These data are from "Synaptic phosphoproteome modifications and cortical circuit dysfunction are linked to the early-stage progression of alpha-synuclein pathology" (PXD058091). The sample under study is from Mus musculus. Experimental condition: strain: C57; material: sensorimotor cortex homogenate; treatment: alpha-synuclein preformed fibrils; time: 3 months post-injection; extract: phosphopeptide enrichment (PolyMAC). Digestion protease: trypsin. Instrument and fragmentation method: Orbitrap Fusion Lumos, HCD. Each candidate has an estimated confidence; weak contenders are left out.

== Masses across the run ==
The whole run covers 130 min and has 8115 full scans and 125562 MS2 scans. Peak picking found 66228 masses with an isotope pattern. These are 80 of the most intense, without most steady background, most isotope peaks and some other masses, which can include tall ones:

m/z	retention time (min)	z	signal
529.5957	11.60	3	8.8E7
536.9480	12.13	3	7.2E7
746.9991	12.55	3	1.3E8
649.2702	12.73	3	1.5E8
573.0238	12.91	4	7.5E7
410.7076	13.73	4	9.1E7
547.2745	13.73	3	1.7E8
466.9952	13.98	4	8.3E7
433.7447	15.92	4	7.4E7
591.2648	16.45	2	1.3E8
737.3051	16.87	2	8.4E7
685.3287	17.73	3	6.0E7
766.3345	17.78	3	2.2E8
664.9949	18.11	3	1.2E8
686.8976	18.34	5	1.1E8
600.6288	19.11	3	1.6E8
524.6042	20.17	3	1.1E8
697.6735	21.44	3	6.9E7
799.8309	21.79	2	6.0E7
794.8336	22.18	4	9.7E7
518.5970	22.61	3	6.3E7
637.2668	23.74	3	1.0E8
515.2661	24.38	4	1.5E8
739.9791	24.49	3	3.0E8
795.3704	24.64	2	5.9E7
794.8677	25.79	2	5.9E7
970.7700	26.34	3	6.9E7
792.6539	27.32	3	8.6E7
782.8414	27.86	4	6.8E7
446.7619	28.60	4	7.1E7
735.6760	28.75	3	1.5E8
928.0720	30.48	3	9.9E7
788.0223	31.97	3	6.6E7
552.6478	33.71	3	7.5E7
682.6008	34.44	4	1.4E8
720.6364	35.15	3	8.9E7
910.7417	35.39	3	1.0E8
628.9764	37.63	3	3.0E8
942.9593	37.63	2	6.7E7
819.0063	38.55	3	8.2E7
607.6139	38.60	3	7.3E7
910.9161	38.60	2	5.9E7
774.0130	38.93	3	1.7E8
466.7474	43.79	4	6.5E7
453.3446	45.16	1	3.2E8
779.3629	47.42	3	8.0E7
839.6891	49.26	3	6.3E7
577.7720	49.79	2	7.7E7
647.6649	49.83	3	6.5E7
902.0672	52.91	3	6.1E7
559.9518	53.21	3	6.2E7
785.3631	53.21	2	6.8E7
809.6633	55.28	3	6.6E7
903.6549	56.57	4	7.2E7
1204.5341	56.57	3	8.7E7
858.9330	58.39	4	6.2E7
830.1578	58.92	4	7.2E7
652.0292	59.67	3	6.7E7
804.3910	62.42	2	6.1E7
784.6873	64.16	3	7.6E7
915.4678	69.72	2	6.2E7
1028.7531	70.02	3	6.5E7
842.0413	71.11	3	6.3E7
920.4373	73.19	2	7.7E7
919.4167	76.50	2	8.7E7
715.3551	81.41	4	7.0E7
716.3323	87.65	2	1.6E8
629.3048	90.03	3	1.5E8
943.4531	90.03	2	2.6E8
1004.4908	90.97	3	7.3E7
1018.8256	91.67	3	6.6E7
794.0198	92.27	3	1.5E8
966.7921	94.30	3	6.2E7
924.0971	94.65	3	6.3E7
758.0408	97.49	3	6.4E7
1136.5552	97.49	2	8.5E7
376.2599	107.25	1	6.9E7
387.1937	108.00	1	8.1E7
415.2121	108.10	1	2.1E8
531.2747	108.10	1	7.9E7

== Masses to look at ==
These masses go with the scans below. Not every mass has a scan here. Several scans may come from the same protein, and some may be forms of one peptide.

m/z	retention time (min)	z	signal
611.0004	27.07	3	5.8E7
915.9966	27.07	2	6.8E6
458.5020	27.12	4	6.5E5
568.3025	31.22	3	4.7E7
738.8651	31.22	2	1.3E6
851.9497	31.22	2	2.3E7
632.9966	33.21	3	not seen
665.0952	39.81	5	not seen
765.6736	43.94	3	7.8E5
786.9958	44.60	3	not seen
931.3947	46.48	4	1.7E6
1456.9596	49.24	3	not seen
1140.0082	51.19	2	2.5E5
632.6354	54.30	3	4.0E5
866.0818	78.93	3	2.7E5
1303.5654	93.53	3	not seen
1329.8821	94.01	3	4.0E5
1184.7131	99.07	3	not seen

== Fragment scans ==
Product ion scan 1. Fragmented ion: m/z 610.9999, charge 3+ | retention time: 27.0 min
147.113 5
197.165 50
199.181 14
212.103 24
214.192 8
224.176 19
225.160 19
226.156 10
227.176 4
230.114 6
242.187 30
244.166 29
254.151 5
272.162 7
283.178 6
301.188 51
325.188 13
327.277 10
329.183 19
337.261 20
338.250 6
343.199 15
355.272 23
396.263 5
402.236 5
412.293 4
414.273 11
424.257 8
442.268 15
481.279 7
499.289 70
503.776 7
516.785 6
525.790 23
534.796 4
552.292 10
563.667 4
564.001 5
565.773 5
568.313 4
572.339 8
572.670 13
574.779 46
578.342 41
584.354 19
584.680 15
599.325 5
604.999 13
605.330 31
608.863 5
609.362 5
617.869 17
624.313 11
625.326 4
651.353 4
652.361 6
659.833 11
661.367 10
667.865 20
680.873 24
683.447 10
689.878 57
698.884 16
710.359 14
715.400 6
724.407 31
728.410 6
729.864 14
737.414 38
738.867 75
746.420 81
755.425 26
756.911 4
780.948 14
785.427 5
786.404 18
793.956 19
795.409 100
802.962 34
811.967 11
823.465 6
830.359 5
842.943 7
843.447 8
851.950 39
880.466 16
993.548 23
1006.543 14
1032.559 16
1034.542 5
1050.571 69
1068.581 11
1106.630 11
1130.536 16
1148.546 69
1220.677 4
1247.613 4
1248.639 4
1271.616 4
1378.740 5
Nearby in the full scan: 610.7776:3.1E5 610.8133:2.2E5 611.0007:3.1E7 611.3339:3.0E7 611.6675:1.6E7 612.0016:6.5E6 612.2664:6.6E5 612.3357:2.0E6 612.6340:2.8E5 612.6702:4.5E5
Plausible peptides:
1. KLIGTAVPQRTS(ph)PTGPK - 0.90
2. KLIGTAVPQRT(ph)SPTGPK - 0.05
From: Microtubule-associated protein RP/EB family member 3 (Mapre3, Q6PER3)
Matched peaks under the best match: y15^2 = 795.409; y15-H3PO4^2 = 746.420; y14^2 = 738.867; y5 = 499.289; y10 = 1148.546; y10-H3PO4 = 1050.571; y14-H3PO4^2 = 689.878; y3 = 301.188; y10^2 = 574.779; precursor-H3PO4^3 = 578.342; y16^2 = 851.950; y16-H3PO4^2 = 802.962; precursor-NH3^3 = 605.330; b2 = 242.187; y2 = 244.166; int(GTA-H2O) = 212.103; y10-H3PO4^2 = 525.790; b3 = 355.272; b3-H2O = 337.261; b16-H3PO4^2 = 793.956; b2-NH3 = 225.160; int(GTAV) = 329.183; b2-H2O = 224.176; y15-H2O^2 = 786.404; b12-H3PO4^2 = 617.869; y10-H2O = 1130.536; int(IGTA) = 343.199; y14-H2O^2 = 729.864; int(LI-CO) = 199.181; y13^2 = 710.359; precursor-H2O^3 = 604.999; int(VPQ) = 325.188; y11^2 = 624.313; y12^2 = 659.833; b7 = 683.447; y2-H2O = 226.156; y13-H3PO4^2 = 661.367; a3 = 327.277; a2 = 214.192; b16^2 13C = 843.447; int(IGT) = 272.162; b16^2 = 842.943; y5-H2O = 481.279; int(GTA) = 230.114; y3-H2O = 283.178; y10-H2O^2 = 565.773; y4 = 402.236; y1 = 147.113; y14-H3PO4 = 1378.740; int(IGT-H2O) = 254.151; y11 = 1247.613; int(LI) = 227.176; y6-H3PO4 = 568.313; b4 = 412.293; y12-H3PO4 = 1220.677

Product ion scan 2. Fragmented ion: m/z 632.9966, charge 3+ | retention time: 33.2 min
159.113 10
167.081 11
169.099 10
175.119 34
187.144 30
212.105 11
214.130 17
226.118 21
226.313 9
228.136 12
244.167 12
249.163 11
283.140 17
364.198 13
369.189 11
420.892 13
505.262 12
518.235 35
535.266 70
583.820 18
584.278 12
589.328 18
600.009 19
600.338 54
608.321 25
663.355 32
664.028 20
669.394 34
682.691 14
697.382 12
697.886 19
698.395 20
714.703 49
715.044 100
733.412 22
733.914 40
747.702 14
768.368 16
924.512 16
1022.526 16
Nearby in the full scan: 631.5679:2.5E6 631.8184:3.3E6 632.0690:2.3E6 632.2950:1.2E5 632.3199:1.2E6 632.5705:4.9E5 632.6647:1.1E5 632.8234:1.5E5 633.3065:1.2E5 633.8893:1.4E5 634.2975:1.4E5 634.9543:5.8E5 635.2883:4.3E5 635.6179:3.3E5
Plausible peptides: no reliable match

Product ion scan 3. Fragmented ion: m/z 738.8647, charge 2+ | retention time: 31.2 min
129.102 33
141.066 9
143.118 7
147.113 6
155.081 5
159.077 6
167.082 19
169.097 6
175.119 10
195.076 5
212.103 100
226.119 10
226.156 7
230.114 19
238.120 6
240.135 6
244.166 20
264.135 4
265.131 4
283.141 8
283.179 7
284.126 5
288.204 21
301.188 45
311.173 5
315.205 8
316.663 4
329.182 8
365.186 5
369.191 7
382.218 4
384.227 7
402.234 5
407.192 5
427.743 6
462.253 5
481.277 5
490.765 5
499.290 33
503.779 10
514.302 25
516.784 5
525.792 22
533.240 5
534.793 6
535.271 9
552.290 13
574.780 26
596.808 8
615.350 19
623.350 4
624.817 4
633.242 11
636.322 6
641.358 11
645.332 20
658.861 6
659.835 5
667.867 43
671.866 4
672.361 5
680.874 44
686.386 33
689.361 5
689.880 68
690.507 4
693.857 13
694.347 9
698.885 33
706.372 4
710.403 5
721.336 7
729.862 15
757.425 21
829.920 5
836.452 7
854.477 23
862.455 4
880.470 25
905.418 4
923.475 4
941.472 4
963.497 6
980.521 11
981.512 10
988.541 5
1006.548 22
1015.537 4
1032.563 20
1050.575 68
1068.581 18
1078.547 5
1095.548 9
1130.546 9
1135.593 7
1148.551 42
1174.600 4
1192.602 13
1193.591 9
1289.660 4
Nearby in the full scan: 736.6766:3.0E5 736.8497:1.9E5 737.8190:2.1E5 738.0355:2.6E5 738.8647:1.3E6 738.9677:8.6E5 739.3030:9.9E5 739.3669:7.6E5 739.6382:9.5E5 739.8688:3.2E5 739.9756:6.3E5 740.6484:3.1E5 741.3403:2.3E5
Compared with scan 1, the neutral mass is about 354.26 Da lighter. Recurring here: that scan's y1, y2, y3, y4, y5, y10, y10^2 and y12^2. Shifted by that mass: that scan's b7 to 329.182 (b4 here).
Plausible peptides:
1. GTAVPQRTS(ph)PTGPK - 0.80
2. GTAVPQRT(ph)SPTGPK - 0.20
From: Microtubule-associated protein RP/EB family member 3 (Mapre3, Q6PER3)
Matched peaks under the best match: b3-H2O = 212.103; precursor-H3PO4^2 = 689.880; y10-H3PO4 = 1050.575; y3 = 301.188; y10 = 1148.551; y5 = 499.290; y1-H2O = 129.102; y10^2 = 574.780; b9-H3PO4 = 880.470; y10-H3PO4^2 = 525.792; y2 = 244.166; b3 = 230.114; precursor-H2O^2 = 729.862; int(PQ) = 226.119; b2-H2O = 141.066; y10-H2O = 1130.546; b4 = 329.182; b12-H3PO4 = 1135.593; y2-H2O = 226.156; y3-H2O = 283.179; y4-H2O = 384.227; b2 = 159.077; y1 = 147.113; y4 = 402.234; int(GP) = 155.081; b7 = 710.403; y5-H2O = 481.277; y12^2 = 659.835; b4-H2O = 311.173; y8-H2O = 905.418

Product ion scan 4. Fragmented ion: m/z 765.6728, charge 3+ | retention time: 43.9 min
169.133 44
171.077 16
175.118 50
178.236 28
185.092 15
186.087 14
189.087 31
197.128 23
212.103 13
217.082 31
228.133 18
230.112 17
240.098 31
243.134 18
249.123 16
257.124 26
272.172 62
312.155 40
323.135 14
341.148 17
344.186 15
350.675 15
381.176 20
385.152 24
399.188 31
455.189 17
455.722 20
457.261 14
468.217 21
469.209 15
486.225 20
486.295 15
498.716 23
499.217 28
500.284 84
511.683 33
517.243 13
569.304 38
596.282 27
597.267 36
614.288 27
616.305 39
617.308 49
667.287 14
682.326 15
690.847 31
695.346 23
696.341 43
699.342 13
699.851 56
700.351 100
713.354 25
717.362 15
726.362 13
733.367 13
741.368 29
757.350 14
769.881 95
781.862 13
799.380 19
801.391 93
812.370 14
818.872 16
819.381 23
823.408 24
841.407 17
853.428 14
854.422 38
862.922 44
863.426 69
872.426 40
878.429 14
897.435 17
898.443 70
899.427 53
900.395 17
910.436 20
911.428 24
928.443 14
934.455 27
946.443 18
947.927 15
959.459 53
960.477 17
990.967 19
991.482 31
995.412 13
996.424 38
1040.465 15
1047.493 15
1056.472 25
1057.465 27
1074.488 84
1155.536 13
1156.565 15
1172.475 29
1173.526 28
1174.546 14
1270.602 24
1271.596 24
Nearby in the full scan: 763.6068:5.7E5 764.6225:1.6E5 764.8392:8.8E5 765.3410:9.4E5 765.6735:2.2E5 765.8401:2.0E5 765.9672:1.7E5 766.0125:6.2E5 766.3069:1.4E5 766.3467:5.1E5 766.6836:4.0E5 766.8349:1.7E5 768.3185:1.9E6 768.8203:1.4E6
Plausible peptides:
1. (pyro)-QQTQQVQSP(ox)VDSATMS(ph)PVER - 0.99
From: RAS protein activator like 2 (Rasal2, E9PW37)
Matched peaks: y6-H3PO4 = 700.351; y7-H3PO4 = 801.391; y4 = 500.284; y10-H3PO4 = 1074.488; y9-H3PO4 = 959.459; y1 = 175.118; b6 = 696.341; y8-H3PO4 = 872.426; y5-H3PO4 = 569.304; b5 = 597.267; b2 = 240.098; y10 = 1172.475; b8 = 911.428; int(P(ox)VDSA) = 486.225; b3 = 341.148; y6-H3PO4^2 = 350.675; b4 = 469.209; y5 = 667.287; b3-H2O = 323.135; a2 = 212.103

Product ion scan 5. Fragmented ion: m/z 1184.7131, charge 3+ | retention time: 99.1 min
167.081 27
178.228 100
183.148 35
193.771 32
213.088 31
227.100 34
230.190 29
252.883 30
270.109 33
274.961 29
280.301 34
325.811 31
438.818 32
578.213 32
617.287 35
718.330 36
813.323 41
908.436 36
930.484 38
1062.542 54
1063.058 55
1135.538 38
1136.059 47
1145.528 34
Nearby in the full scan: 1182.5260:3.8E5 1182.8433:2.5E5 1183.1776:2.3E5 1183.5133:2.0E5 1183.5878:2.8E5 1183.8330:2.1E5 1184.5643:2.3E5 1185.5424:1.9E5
Plausible peptides: no reliable match

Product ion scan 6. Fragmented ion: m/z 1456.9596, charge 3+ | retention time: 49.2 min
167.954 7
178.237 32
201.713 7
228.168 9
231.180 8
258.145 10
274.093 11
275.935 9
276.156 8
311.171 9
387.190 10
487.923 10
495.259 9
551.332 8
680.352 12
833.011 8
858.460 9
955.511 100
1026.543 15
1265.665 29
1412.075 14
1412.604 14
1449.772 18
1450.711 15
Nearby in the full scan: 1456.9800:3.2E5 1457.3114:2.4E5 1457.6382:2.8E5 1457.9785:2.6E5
Plausible peptides:
1. VKLDDDS(ph)EEDEESREC(cam)QESTSSVANPSPAAAPPSVAVEEK - 0.20
2. VKLDDDSEEDEESREC(cam)QESTSS(ph)VANPSPAAAPPSVAVEEK - 0.10
3. VKLDDDSEEDEESREC(cam)QES(ph)TSSVANPSPAAAPPSVAVEEK - 0.10
4. VKLDDDSEEDEESREC(cam)QESTS(ph)SVANPSPAAAPPSVAVEEK - 0.10
5. anything else - 0.50
From: Splicing factor, suppressor of white-apricot homolog (Sfswap, Q3USH5), if the peptide is right
Matched peaks under the best match: y9 = 955.511; y13 = 1265.665; y15 = 1449.772; y10 = 1026.543; y2-H2O = 258.145; y3-H2O = 387.190; y8 = 858.460; b2 = 228.168; int(PAAA) = 311.171; int(PSPAAA) = 495.259; y2 = 276.156

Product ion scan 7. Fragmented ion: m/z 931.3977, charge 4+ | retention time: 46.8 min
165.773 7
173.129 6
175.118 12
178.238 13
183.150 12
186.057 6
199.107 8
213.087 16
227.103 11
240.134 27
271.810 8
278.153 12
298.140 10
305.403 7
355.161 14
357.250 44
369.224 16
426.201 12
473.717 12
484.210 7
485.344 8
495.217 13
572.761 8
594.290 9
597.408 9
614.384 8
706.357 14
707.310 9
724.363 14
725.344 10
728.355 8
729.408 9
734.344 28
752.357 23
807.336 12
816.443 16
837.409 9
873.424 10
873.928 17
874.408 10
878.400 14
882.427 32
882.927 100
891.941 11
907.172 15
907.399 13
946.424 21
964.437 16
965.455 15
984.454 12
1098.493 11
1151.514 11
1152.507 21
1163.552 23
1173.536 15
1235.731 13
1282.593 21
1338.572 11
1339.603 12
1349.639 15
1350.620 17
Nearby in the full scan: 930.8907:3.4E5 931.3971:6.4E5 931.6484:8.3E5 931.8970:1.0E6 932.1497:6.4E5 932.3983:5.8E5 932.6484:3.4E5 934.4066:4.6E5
Plausible peptides:
1. EKEDLHPDPEVQS(ph)AKDETFGEYS(ph)DSDEKPLK - 0.60
2. EKEDLHPDPEVQSAKDET(ph)FGEYS(ph)DSDEKPLK - 0.20
3. anything else - 0.20
From: Neural cell adhesion molecule L1-like protein (Chl1, P70232), if the peptide is right
Matched peaks under the best match: y3 = 357.250; b6-H2O = 734.344; b2-H2O = 240.134; y10-H3PO4 = 1163.552; b6 = 752.357; b8-H2O = 946.424; b8 = 964.437; y7 = 816.443; y12-H3PO4 = 1349.639; b17-H3PO4^2 = 965.455; a6 = 724.363; int(EDLH) = 495.217; b8-H2O^2 = 473.717; y6 = 729.408; y5 = 614.384; y4 = 485.344; b4-H2O = 484.210

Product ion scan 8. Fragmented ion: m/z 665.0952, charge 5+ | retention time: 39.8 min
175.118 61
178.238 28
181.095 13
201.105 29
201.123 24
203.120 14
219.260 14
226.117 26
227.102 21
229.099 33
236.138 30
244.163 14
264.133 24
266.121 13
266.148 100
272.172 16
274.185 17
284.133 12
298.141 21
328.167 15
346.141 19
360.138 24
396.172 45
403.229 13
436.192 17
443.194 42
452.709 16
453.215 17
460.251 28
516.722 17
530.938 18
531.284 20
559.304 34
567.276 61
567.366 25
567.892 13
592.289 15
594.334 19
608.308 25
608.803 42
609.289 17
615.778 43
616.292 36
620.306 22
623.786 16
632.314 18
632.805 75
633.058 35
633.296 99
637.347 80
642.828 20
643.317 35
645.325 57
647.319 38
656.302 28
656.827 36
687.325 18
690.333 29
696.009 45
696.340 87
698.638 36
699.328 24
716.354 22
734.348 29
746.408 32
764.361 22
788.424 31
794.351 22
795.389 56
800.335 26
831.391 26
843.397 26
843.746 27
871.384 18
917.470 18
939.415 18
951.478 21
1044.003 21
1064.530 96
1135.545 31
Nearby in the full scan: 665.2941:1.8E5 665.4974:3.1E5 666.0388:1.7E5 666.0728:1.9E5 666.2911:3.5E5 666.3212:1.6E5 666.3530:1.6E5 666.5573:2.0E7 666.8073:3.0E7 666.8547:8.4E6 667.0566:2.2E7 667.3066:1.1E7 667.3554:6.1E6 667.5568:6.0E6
Plausible peptides:
1. HS(ph)SDINHLVTQGRESPEGSYTDDANQEVR - 0.30
2. HSSDINHLVTQGRESPEGSY(ph)TDDANQEVR - 0.30
3. HSS(ph)DINHLVTQGRESPEGSYTDDANQEVR - 0.15
4. HSSDINHLVTQGRES(ph)PEGSYTDDANQEVR - 0.05
5. anything else - 0.20
From: Formin-binding protein 1-like (Fnbp1l, Q8K012)
Matched peaks under the best match: y4^2 = 266.148; y1 = 175.118; y5 = 645.325; y7 = 831.391; y6-NH3 = 699.328; y6 = 716.354; y4 = 531.284; b15^2 = 871.384; y2 = 274.185; y3 = 403.229

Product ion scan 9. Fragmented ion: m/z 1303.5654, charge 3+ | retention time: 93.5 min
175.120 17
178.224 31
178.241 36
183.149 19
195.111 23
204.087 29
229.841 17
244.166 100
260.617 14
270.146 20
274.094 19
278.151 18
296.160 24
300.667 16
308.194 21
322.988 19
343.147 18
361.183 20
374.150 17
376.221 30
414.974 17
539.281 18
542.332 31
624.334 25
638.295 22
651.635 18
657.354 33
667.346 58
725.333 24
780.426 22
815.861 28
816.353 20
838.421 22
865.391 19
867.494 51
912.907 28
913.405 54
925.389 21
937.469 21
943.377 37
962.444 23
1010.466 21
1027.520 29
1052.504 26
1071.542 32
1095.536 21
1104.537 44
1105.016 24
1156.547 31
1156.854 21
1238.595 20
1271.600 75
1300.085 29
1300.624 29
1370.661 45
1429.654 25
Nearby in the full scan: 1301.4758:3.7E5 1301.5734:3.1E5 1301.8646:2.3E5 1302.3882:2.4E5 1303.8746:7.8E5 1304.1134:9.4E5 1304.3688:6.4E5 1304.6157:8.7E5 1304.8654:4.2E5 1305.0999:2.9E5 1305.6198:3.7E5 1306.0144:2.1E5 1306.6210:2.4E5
Plausible peptides:
1. NMQPTESADS(ph)LVEYGEGDQSIFNEDGSFIGAYTGAK with an M+1 precursor - 0.15
2. NMQPTES(ph)ADSLVEYGEGDQSIFNEDGSFIGAYTGAK with an M+1 precursor - 0.15
3. NMQPTESADSLVEY(ph)GEGDQSIFNEDGSFIGAYTGAK with an M+1 precursor - 0.10
4. NMQPT(ph)ESADSLVEYGEGDQSIFNEDGSFIGAYTGAK with an M+1 precursor - 0.10
5. anything else - 0.50
From: Neural cell adhesion molecule L1-like protein (Chl1, P70232), if the peptide is right
Matched peaks under the best match: y7 = 667.346; y11 = 1071.542; y4 = 376.221; y14 = 1429.654; y8 = 780.426; y19^2 = 1010.466; y5^2 = 270.146; y5 = 539.281; b3 = 374.150

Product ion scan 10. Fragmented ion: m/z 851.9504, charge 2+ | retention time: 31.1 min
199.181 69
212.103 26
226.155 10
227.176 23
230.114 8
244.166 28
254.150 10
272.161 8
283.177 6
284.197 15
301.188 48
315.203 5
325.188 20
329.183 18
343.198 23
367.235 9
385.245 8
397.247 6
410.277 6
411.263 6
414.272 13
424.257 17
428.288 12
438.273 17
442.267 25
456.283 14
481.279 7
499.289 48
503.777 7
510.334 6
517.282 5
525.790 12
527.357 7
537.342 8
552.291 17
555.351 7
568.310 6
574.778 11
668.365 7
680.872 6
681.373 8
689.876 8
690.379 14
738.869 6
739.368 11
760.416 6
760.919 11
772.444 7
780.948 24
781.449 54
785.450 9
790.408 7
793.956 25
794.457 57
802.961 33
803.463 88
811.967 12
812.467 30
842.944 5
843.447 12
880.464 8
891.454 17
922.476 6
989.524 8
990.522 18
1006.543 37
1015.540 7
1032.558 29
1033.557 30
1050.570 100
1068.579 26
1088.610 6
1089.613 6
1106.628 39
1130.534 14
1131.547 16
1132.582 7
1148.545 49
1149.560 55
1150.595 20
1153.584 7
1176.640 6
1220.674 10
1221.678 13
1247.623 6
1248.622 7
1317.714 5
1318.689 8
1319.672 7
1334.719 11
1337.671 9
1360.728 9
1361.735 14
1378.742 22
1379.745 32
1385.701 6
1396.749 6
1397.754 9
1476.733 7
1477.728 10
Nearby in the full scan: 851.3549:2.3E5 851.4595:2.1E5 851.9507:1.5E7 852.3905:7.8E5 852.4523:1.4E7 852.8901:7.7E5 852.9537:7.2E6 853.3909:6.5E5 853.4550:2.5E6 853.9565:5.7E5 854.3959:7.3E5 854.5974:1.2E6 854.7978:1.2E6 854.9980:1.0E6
Against scan 1, this peptide measures about 128.09 Da lighter. Shared peaks include that scan's y2, y3, y5, y10, y10^2, y11 and y14^2. Shifted by that mass: scan 1's b3 to 227.176 (b2 here), b4 to 284.197 (b3 here), b7 to 555.351 (b6 here).
Plausible peptides:
1. LIGTAVPQRTS(ph)PTGPK - 0.90
2. LIGTAVPQRT(ph)SPTGPK - 0.10
From: Microtubule-associated protein RP/EB family member 3 (Mapre3, Q6PER3)
Matched peaks under the best match: y10-H3PO4 = 1050.570; a2 = 199.181; y10 = 1148.545; y3 = 301.188; y5 = 499.289; b11-H3PO4 = 1106.628; precursor-H3PO4^2 = 802.961; y14-H3PO4 13C = 1379.745; y2 = 244.166; int(GTA-H2O) = 212.103; b2 = 227.176; int(IGTA) = 343.198; y14-H3PO4 = 1378.742; int(VPQ) = 325.188; int(GTAV) = 329.183; b5-H2O = 438.273; y10-H2O 13C = 1131.547; b3 = 284.197; y10-H2O = 1130.534; b5 = 456.283; y12-H3PO4 13C = 1221.678; a5 = 428.288; y10-H3PO4^2 = 525.790; y10^2 = 574.778; y14^2 13C = 739.368; int(IGT-H2O) = 254.150; y2-H2O = 226.155; y14 13C = 1477.728; y12-H3PO4 = 1220.674; b4-H2O = 367.235; b4 = 385.245; int(IGT) = 272.161; int(GTA) = 230.114; y14-H3PO4^2 = 689.876; b6-H2O = 537.342; y5-H2O = 481.279; a6 = 527.357; y11 13C = 1248.622; b6 = 555.351; y14 = 1476.733; y6-H3PO4 = 568.310; y14^2 = 738.869; y11 = 1247.623; y3-H2O = 283.177; precursor-H2O^2 = 842.944

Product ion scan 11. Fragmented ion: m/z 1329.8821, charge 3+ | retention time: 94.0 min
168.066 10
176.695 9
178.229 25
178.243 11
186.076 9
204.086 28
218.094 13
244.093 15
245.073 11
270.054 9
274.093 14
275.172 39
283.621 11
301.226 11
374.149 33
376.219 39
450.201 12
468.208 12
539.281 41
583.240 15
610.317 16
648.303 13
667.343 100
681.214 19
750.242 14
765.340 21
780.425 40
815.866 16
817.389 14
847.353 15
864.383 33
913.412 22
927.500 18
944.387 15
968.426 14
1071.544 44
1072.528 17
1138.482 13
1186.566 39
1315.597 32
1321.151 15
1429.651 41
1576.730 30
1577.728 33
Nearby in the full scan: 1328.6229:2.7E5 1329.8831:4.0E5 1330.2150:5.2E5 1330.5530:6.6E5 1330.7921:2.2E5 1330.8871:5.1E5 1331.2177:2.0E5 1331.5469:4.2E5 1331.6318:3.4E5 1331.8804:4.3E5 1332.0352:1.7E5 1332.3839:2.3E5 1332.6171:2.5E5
Plausible peptides:
1. NMQPTES(ph)ADSLVEYGEGDQS(ph)IFNEDGSFIGAYTGAK - 0.15
2. NMQPTES(ph)ADS(ph)LVEYGEGDQSIFNEDGSFIGAYTGAK - 0.15
3. NMQPTESADS(ph)LVEYGEGDQS(ph)IFNEDGSFIGAYTGAK - 0.15
4. NMQPT(ph)ESADSLVEYGEGDQS(ph)IFNEDGSFIGAYTGAK - 0.10
5. anything else - 0.45
From: Neural cell adhesion molecule L1-like protein (Chl1, P70232), if the peptide is right
Matched peaks under the best match: y7 = 667.343; y11 = 1071.544; y14 = 1429.651; y5 = 539.281; y8 = 780.425; y4 = 376.219; y3 = 275.172; y12 = 1186.566; y15 13C = 1577.728; b3 = 374.149; y13 = 1315.597; y15 = 1576.730; int(PTES(ph)AD) = 681.214; y9 = 927.500; y6 = 610.317; int(DQ) = 244.093; a2 = 218.094

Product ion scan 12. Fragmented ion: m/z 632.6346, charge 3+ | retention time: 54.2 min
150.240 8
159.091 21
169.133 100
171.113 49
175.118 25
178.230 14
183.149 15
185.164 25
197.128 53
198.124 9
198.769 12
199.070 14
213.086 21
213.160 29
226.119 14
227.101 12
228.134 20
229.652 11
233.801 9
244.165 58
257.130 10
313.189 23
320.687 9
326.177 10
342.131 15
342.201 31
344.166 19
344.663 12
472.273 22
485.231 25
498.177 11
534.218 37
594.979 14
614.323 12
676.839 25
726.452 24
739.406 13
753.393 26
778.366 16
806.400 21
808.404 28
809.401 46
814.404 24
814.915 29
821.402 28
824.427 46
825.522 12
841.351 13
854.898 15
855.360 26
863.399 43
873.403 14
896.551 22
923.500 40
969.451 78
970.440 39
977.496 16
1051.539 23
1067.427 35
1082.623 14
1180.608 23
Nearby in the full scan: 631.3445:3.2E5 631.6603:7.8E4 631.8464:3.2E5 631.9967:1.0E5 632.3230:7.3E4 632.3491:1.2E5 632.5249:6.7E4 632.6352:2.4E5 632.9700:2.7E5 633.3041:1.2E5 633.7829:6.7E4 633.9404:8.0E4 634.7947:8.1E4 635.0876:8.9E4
Plausible peptides:
1. AVGNSDGDWAVATLKS(ph)PK - 0.98
From: Protein shisa-9 (Shisa9, Q9CZN4)
Matched peaks: y2 = 244.165; b2 = 171.113; y7 = 824.427; y16^2 = 863.399; y8 = 923.500; y6 = 753.393; y12^2 = 676.839; y16-H3PO4^2 = 814.404; y7-H3PO4 = 726.452; y3-H3PO4 = 313.189; y10 = 1180.608; y9-H3PO4 = 896.551; immonium W = 159.091; b3 = 228.134; y9-NH3 = 977.496; y16-NH3^2 = 854.898; y10-H3PO4 = 1082.623; y8-H3PO4 = 825.522

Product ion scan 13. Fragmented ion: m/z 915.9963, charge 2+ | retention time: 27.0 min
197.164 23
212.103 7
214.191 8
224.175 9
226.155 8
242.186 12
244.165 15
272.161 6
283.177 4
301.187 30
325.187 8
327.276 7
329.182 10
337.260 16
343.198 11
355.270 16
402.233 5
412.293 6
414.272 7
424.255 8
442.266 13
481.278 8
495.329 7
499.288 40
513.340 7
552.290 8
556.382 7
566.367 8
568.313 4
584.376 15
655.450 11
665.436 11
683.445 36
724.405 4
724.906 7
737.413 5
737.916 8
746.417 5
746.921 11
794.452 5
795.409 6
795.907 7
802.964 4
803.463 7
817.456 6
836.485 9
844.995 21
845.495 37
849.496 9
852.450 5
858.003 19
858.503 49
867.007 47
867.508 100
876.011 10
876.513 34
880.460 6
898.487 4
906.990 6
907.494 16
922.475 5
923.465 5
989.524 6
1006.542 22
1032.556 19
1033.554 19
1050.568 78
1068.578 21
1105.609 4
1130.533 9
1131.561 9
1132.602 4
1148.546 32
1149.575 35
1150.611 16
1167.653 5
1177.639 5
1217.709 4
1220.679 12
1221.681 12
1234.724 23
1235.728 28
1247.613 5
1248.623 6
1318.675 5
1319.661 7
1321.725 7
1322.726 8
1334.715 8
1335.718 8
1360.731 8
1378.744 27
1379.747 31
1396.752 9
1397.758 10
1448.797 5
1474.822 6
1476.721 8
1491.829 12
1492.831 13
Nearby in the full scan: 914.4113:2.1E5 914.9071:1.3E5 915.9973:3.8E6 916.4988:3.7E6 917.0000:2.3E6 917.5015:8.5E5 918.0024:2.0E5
The same neutral mass as scan 1, at another charge and at about the same time. Shared peaks include scan 1's b7, y2, y3, y4, y5, y10, y11 and y15^2.
Plausible peptides:
1. KLIGTAVPQRTS(ph)PTGPK - 0.95
2. KLIGTAVPQRT(ph)SPTGPK - 0.05
From: Microtubule-associated protein RP/EB family member 3 (Mapre3, Q6PER3)
Matched peaks under the best match: y10-H3PO4 = 1050.568; precursor-H3PO4^2 = 867.007; y5 = 499.288; b7 = 683.445; y10 = 1148.546; y14-H3PO4 13C = 1379.747; y3 = 301.187; b12-H3PO4 13C = 1235.728; y14-H3PO4 = 1378.744; b12-H3PO4 = 1234.724; b3 = 355.270; b3-H2O = 337.260; b6 = 584.376; y2 = 244.165; y15-H3PO4 13C = 1492.831; y12-H3PO4 13C = 1221.681; y12-H3PO4 = 1220.679; y15-H3PO4 = 1491.829; b2 = 242.186; a7 = 655.450; b7-H2O = 665.436; int(IGTA) = 343.198; int(GTAV) = 329.182; b2-H2O = 224.175; y10-H2O = 1130.533; y5-H2O = 481.278; y14 = 1476.721; y13-H3PO4 13C = 1322.726; y2-H2O = 226.155; a2 = 214.191; int(VPQ) = 325.187; b6-H2O = 566.367; b5-H2O = 495.329; y13-H3PO4 = 1321.725; a6 = 556.382; y15^2 13C = 795.907; a3 = 327.276; b5 = 513.340; y16-H3PO4^2 13C = 803.463; precursor-H2O^2 = 906.990; b4 = 412.293; y11 13C = 1248.623; int(IGT) = 272.161; y15^2 = 795.409; y15-H3PO4^2 = 746.417; y11 = 1247.613; y4 = 402.233; y3-H2O = 283.177; y6-H3PO4 = 568.313; y16-H3PO4^2 = 802.964

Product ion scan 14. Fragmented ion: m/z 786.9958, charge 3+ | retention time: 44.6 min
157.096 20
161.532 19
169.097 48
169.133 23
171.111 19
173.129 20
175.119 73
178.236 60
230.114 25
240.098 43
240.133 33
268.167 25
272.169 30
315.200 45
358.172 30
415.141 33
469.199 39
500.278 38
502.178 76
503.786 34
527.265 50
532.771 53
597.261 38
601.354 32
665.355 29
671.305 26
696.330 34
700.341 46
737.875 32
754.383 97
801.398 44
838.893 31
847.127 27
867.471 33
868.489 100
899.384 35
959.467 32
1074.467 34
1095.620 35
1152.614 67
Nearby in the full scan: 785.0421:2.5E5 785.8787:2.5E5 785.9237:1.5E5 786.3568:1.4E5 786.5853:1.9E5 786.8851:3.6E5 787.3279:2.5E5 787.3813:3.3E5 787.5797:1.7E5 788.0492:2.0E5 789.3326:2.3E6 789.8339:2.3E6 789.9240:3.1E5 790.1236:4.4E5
Compared with scan 4, the neutral mass is about 63.97 Da heavier. Recurring here: scan 4's b2, b4, b5, b6, y1 and y4.
Plausible peptides:
1. (pyro)-QQTQQVQS(ph)PVDSATMS(ph)PVER - 0.90
2. (pyro)-QQTQQVQSPVDS(ph)ATMS(ph)PVER - 0.10
From: RAS protein activator like 2 (Rasal2, E9PW37)
Matched peaks under the best match: y1 = 175.119; y6-H3PO4 = 700.341; y7-H3PO4 = 801.398; b2 = 240.098; b4 = 469.199; y4 = 500.278; b5 = 597.261; b6 = 696.330; y9-H3PO4 = 959.467; int(QTQ) = 358.172

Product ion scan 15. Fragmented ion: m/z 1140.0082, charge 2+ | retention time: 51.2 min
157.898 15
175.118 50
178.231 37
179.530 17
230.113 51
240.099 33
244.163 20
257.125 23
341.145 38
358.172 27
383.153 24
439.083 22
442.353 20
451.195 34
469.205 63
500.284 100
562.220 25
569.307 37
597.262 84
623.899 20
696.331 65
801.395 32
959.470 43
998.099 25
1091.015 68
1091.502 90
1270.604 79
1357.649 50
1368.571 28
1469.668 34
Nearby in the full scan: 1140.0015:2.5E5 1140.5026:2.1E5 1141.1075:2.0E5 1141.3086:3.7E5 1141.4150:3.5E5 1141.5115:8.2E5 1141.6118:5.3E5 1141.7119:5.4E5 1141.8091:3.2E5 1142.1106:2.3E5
Against scan 14, this peptide measures about 79.96 Da lighter. The peaks in common include that scan's b2, b4, b5, b6, y1 and y4.
Plausible peptides:
1. (pyro)-QQTQQVQSPVDSATMS(ph)PVER - 0.98
From: RAS protein activator like 2 (Rasal2, E9PW37)
Matched peaks: y4 = 500.284; b5 = 597.262; y12-H3PO4 = 1270.604; precursor-H3PO4^2 = 1091.015; b6 = 696.331; b4 = 469.205; int(QT) = 230.113; y1 = 175.118; y13-H3PO4 = 1357.649; y9-H3PO4 = 959.470; b3 = 341.145; y5-H3PO4 = 569.307; b4-H2O = 451.195; b2 = 240.099; y7-H3PO4 = 801.395; y12 = 1368.571; int(QTQ) = 358.172; int(QQ) = 257.125

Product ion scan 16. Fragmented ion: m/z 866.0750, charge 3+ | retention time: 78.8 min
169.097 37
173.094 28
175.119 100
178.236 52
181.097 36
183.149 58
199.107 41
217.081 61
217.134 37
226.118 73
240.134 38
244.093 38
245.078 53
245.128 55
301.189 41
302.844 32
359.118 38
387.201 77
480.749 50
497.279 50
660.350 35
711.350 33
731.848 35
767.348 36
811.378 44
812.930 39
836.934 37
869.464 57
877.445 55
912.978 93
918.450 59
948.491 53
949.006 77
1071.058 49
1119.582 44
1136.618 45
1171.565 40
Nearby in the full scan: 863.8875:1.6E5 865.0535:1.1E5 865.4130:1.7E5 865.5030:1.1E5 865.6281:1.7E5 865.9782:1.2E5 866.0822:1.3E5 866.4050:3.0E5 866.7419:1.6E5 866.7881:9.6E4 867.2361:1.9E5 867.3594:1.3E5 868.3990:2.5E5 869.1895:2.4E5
Plausible peptides:
1. DENPFASLTATSQPIATAARS(ph)PDR - 0.85
2. DENPFASLTATSQPIAT(ph)AARSPDR - 0.05
From: Ubiquitin conjugation factor E4 B (Ube4b, Q9ES00)
Matched peaks under the best match: y1 = 175.119; y18-H3PO4^2 = 912.978; y3 = 387.201; int(QP) = 226.118; a2 = 217.081; y17^2 = 918.450; y17-H3PO4^2 = 869.464; int(PF) = 245.128; b2 = 245.078; y19-H3PO4^2 = 948.491; y11-H3PO4 = 1136.618; y15^2 = 811.378; y16-H3PO4^2 = 812.930; b3 = 359.118; int(EN) = 244.093; int(PF-CO) = 217.134; y14-NH3^2 = 767.348

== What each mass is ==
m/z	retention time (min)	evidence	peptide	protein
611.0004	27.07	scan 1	KLIGTAVPQRTS(ph)PTGPK (site uncertain)	Mapre3
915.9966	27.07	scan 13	KLIGTAVPQRTS(ph)PTGPK (site uncertain)	Mapre3
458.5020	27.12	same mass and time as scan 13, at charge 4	KLIGTAVPQRTS(ph)PTGPK (site uncertain)	Mapre3
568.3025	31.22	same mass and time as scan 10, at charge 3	LIGTAVPQRTS(ph)PTGPK (site uncertain)	Mapre3
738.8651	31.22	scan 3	GTAVPQRTS(ph)PTGPK (site uncertain)	Mapre3
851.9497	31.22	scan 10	LIGTAVPQRTS(ph)PTGPK (site uncertain)	Mapre3
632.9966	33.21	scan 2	unlabelled	-
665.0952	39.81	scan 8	HS(ph)SDINHLVTQGRESPEGSYTDDANQEVR (site uncertain)	Fnbp1l
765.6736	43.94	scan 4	(pyro)-QQTQQVQSP(ox)VDSATMS(ph)PVER	Rasal2
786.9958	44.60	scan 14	(pyro)-QQTQQVQS(ph)PVDSATMS(ph)PVER (site uncertain)	Rasal2
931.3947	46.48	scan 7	EKEDLHPDPEVQS(ph)AKDETFGEYS(ph)DSDEKPLK (uncertain)	Chl1, if the peptide is right
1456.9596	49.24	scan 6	VKLDDDS(ph)EEDEESREC(cam)QESTSSVANPSPAAAPPSVAVEEK (only a guess)	Sfswap, if the peptide is right
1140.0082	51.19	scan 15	(pyro)-QQTQQVQSPVDSATMS(ph)PVER	Rasal2
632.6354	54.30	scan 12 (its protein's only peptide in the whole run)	AVGNSDGDWAVATLKS(ph)PK	Shisa9 (rests on one peptide)
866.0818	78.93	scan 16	DENPFASLTATSQPIATAARS(ph)PDR (site uncertain)	Ube4b
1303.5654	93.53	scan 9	NMQPTESADS(ph)LVEYGEGDQSIFNEDGSFIGAYTGAK with an M+1 precursor (only a guess)	Chl1, if the peptide is right
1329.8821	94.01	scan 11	NMQPTES(ph)ADSLVEYGEGDQS(ph)IFNEDGSFIGAYTGAK (only a guess)	Chl1, if the peptide is right
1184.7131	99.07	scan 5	unlabelled	-

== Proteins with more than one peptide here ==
- Scans 1, 3, 10 and 13: 3 peptides of Microtubule-associated protein RP/EB family member 3 (Mapre3, Q6PER3). These scans cover residues 151-167 of its 281 residues.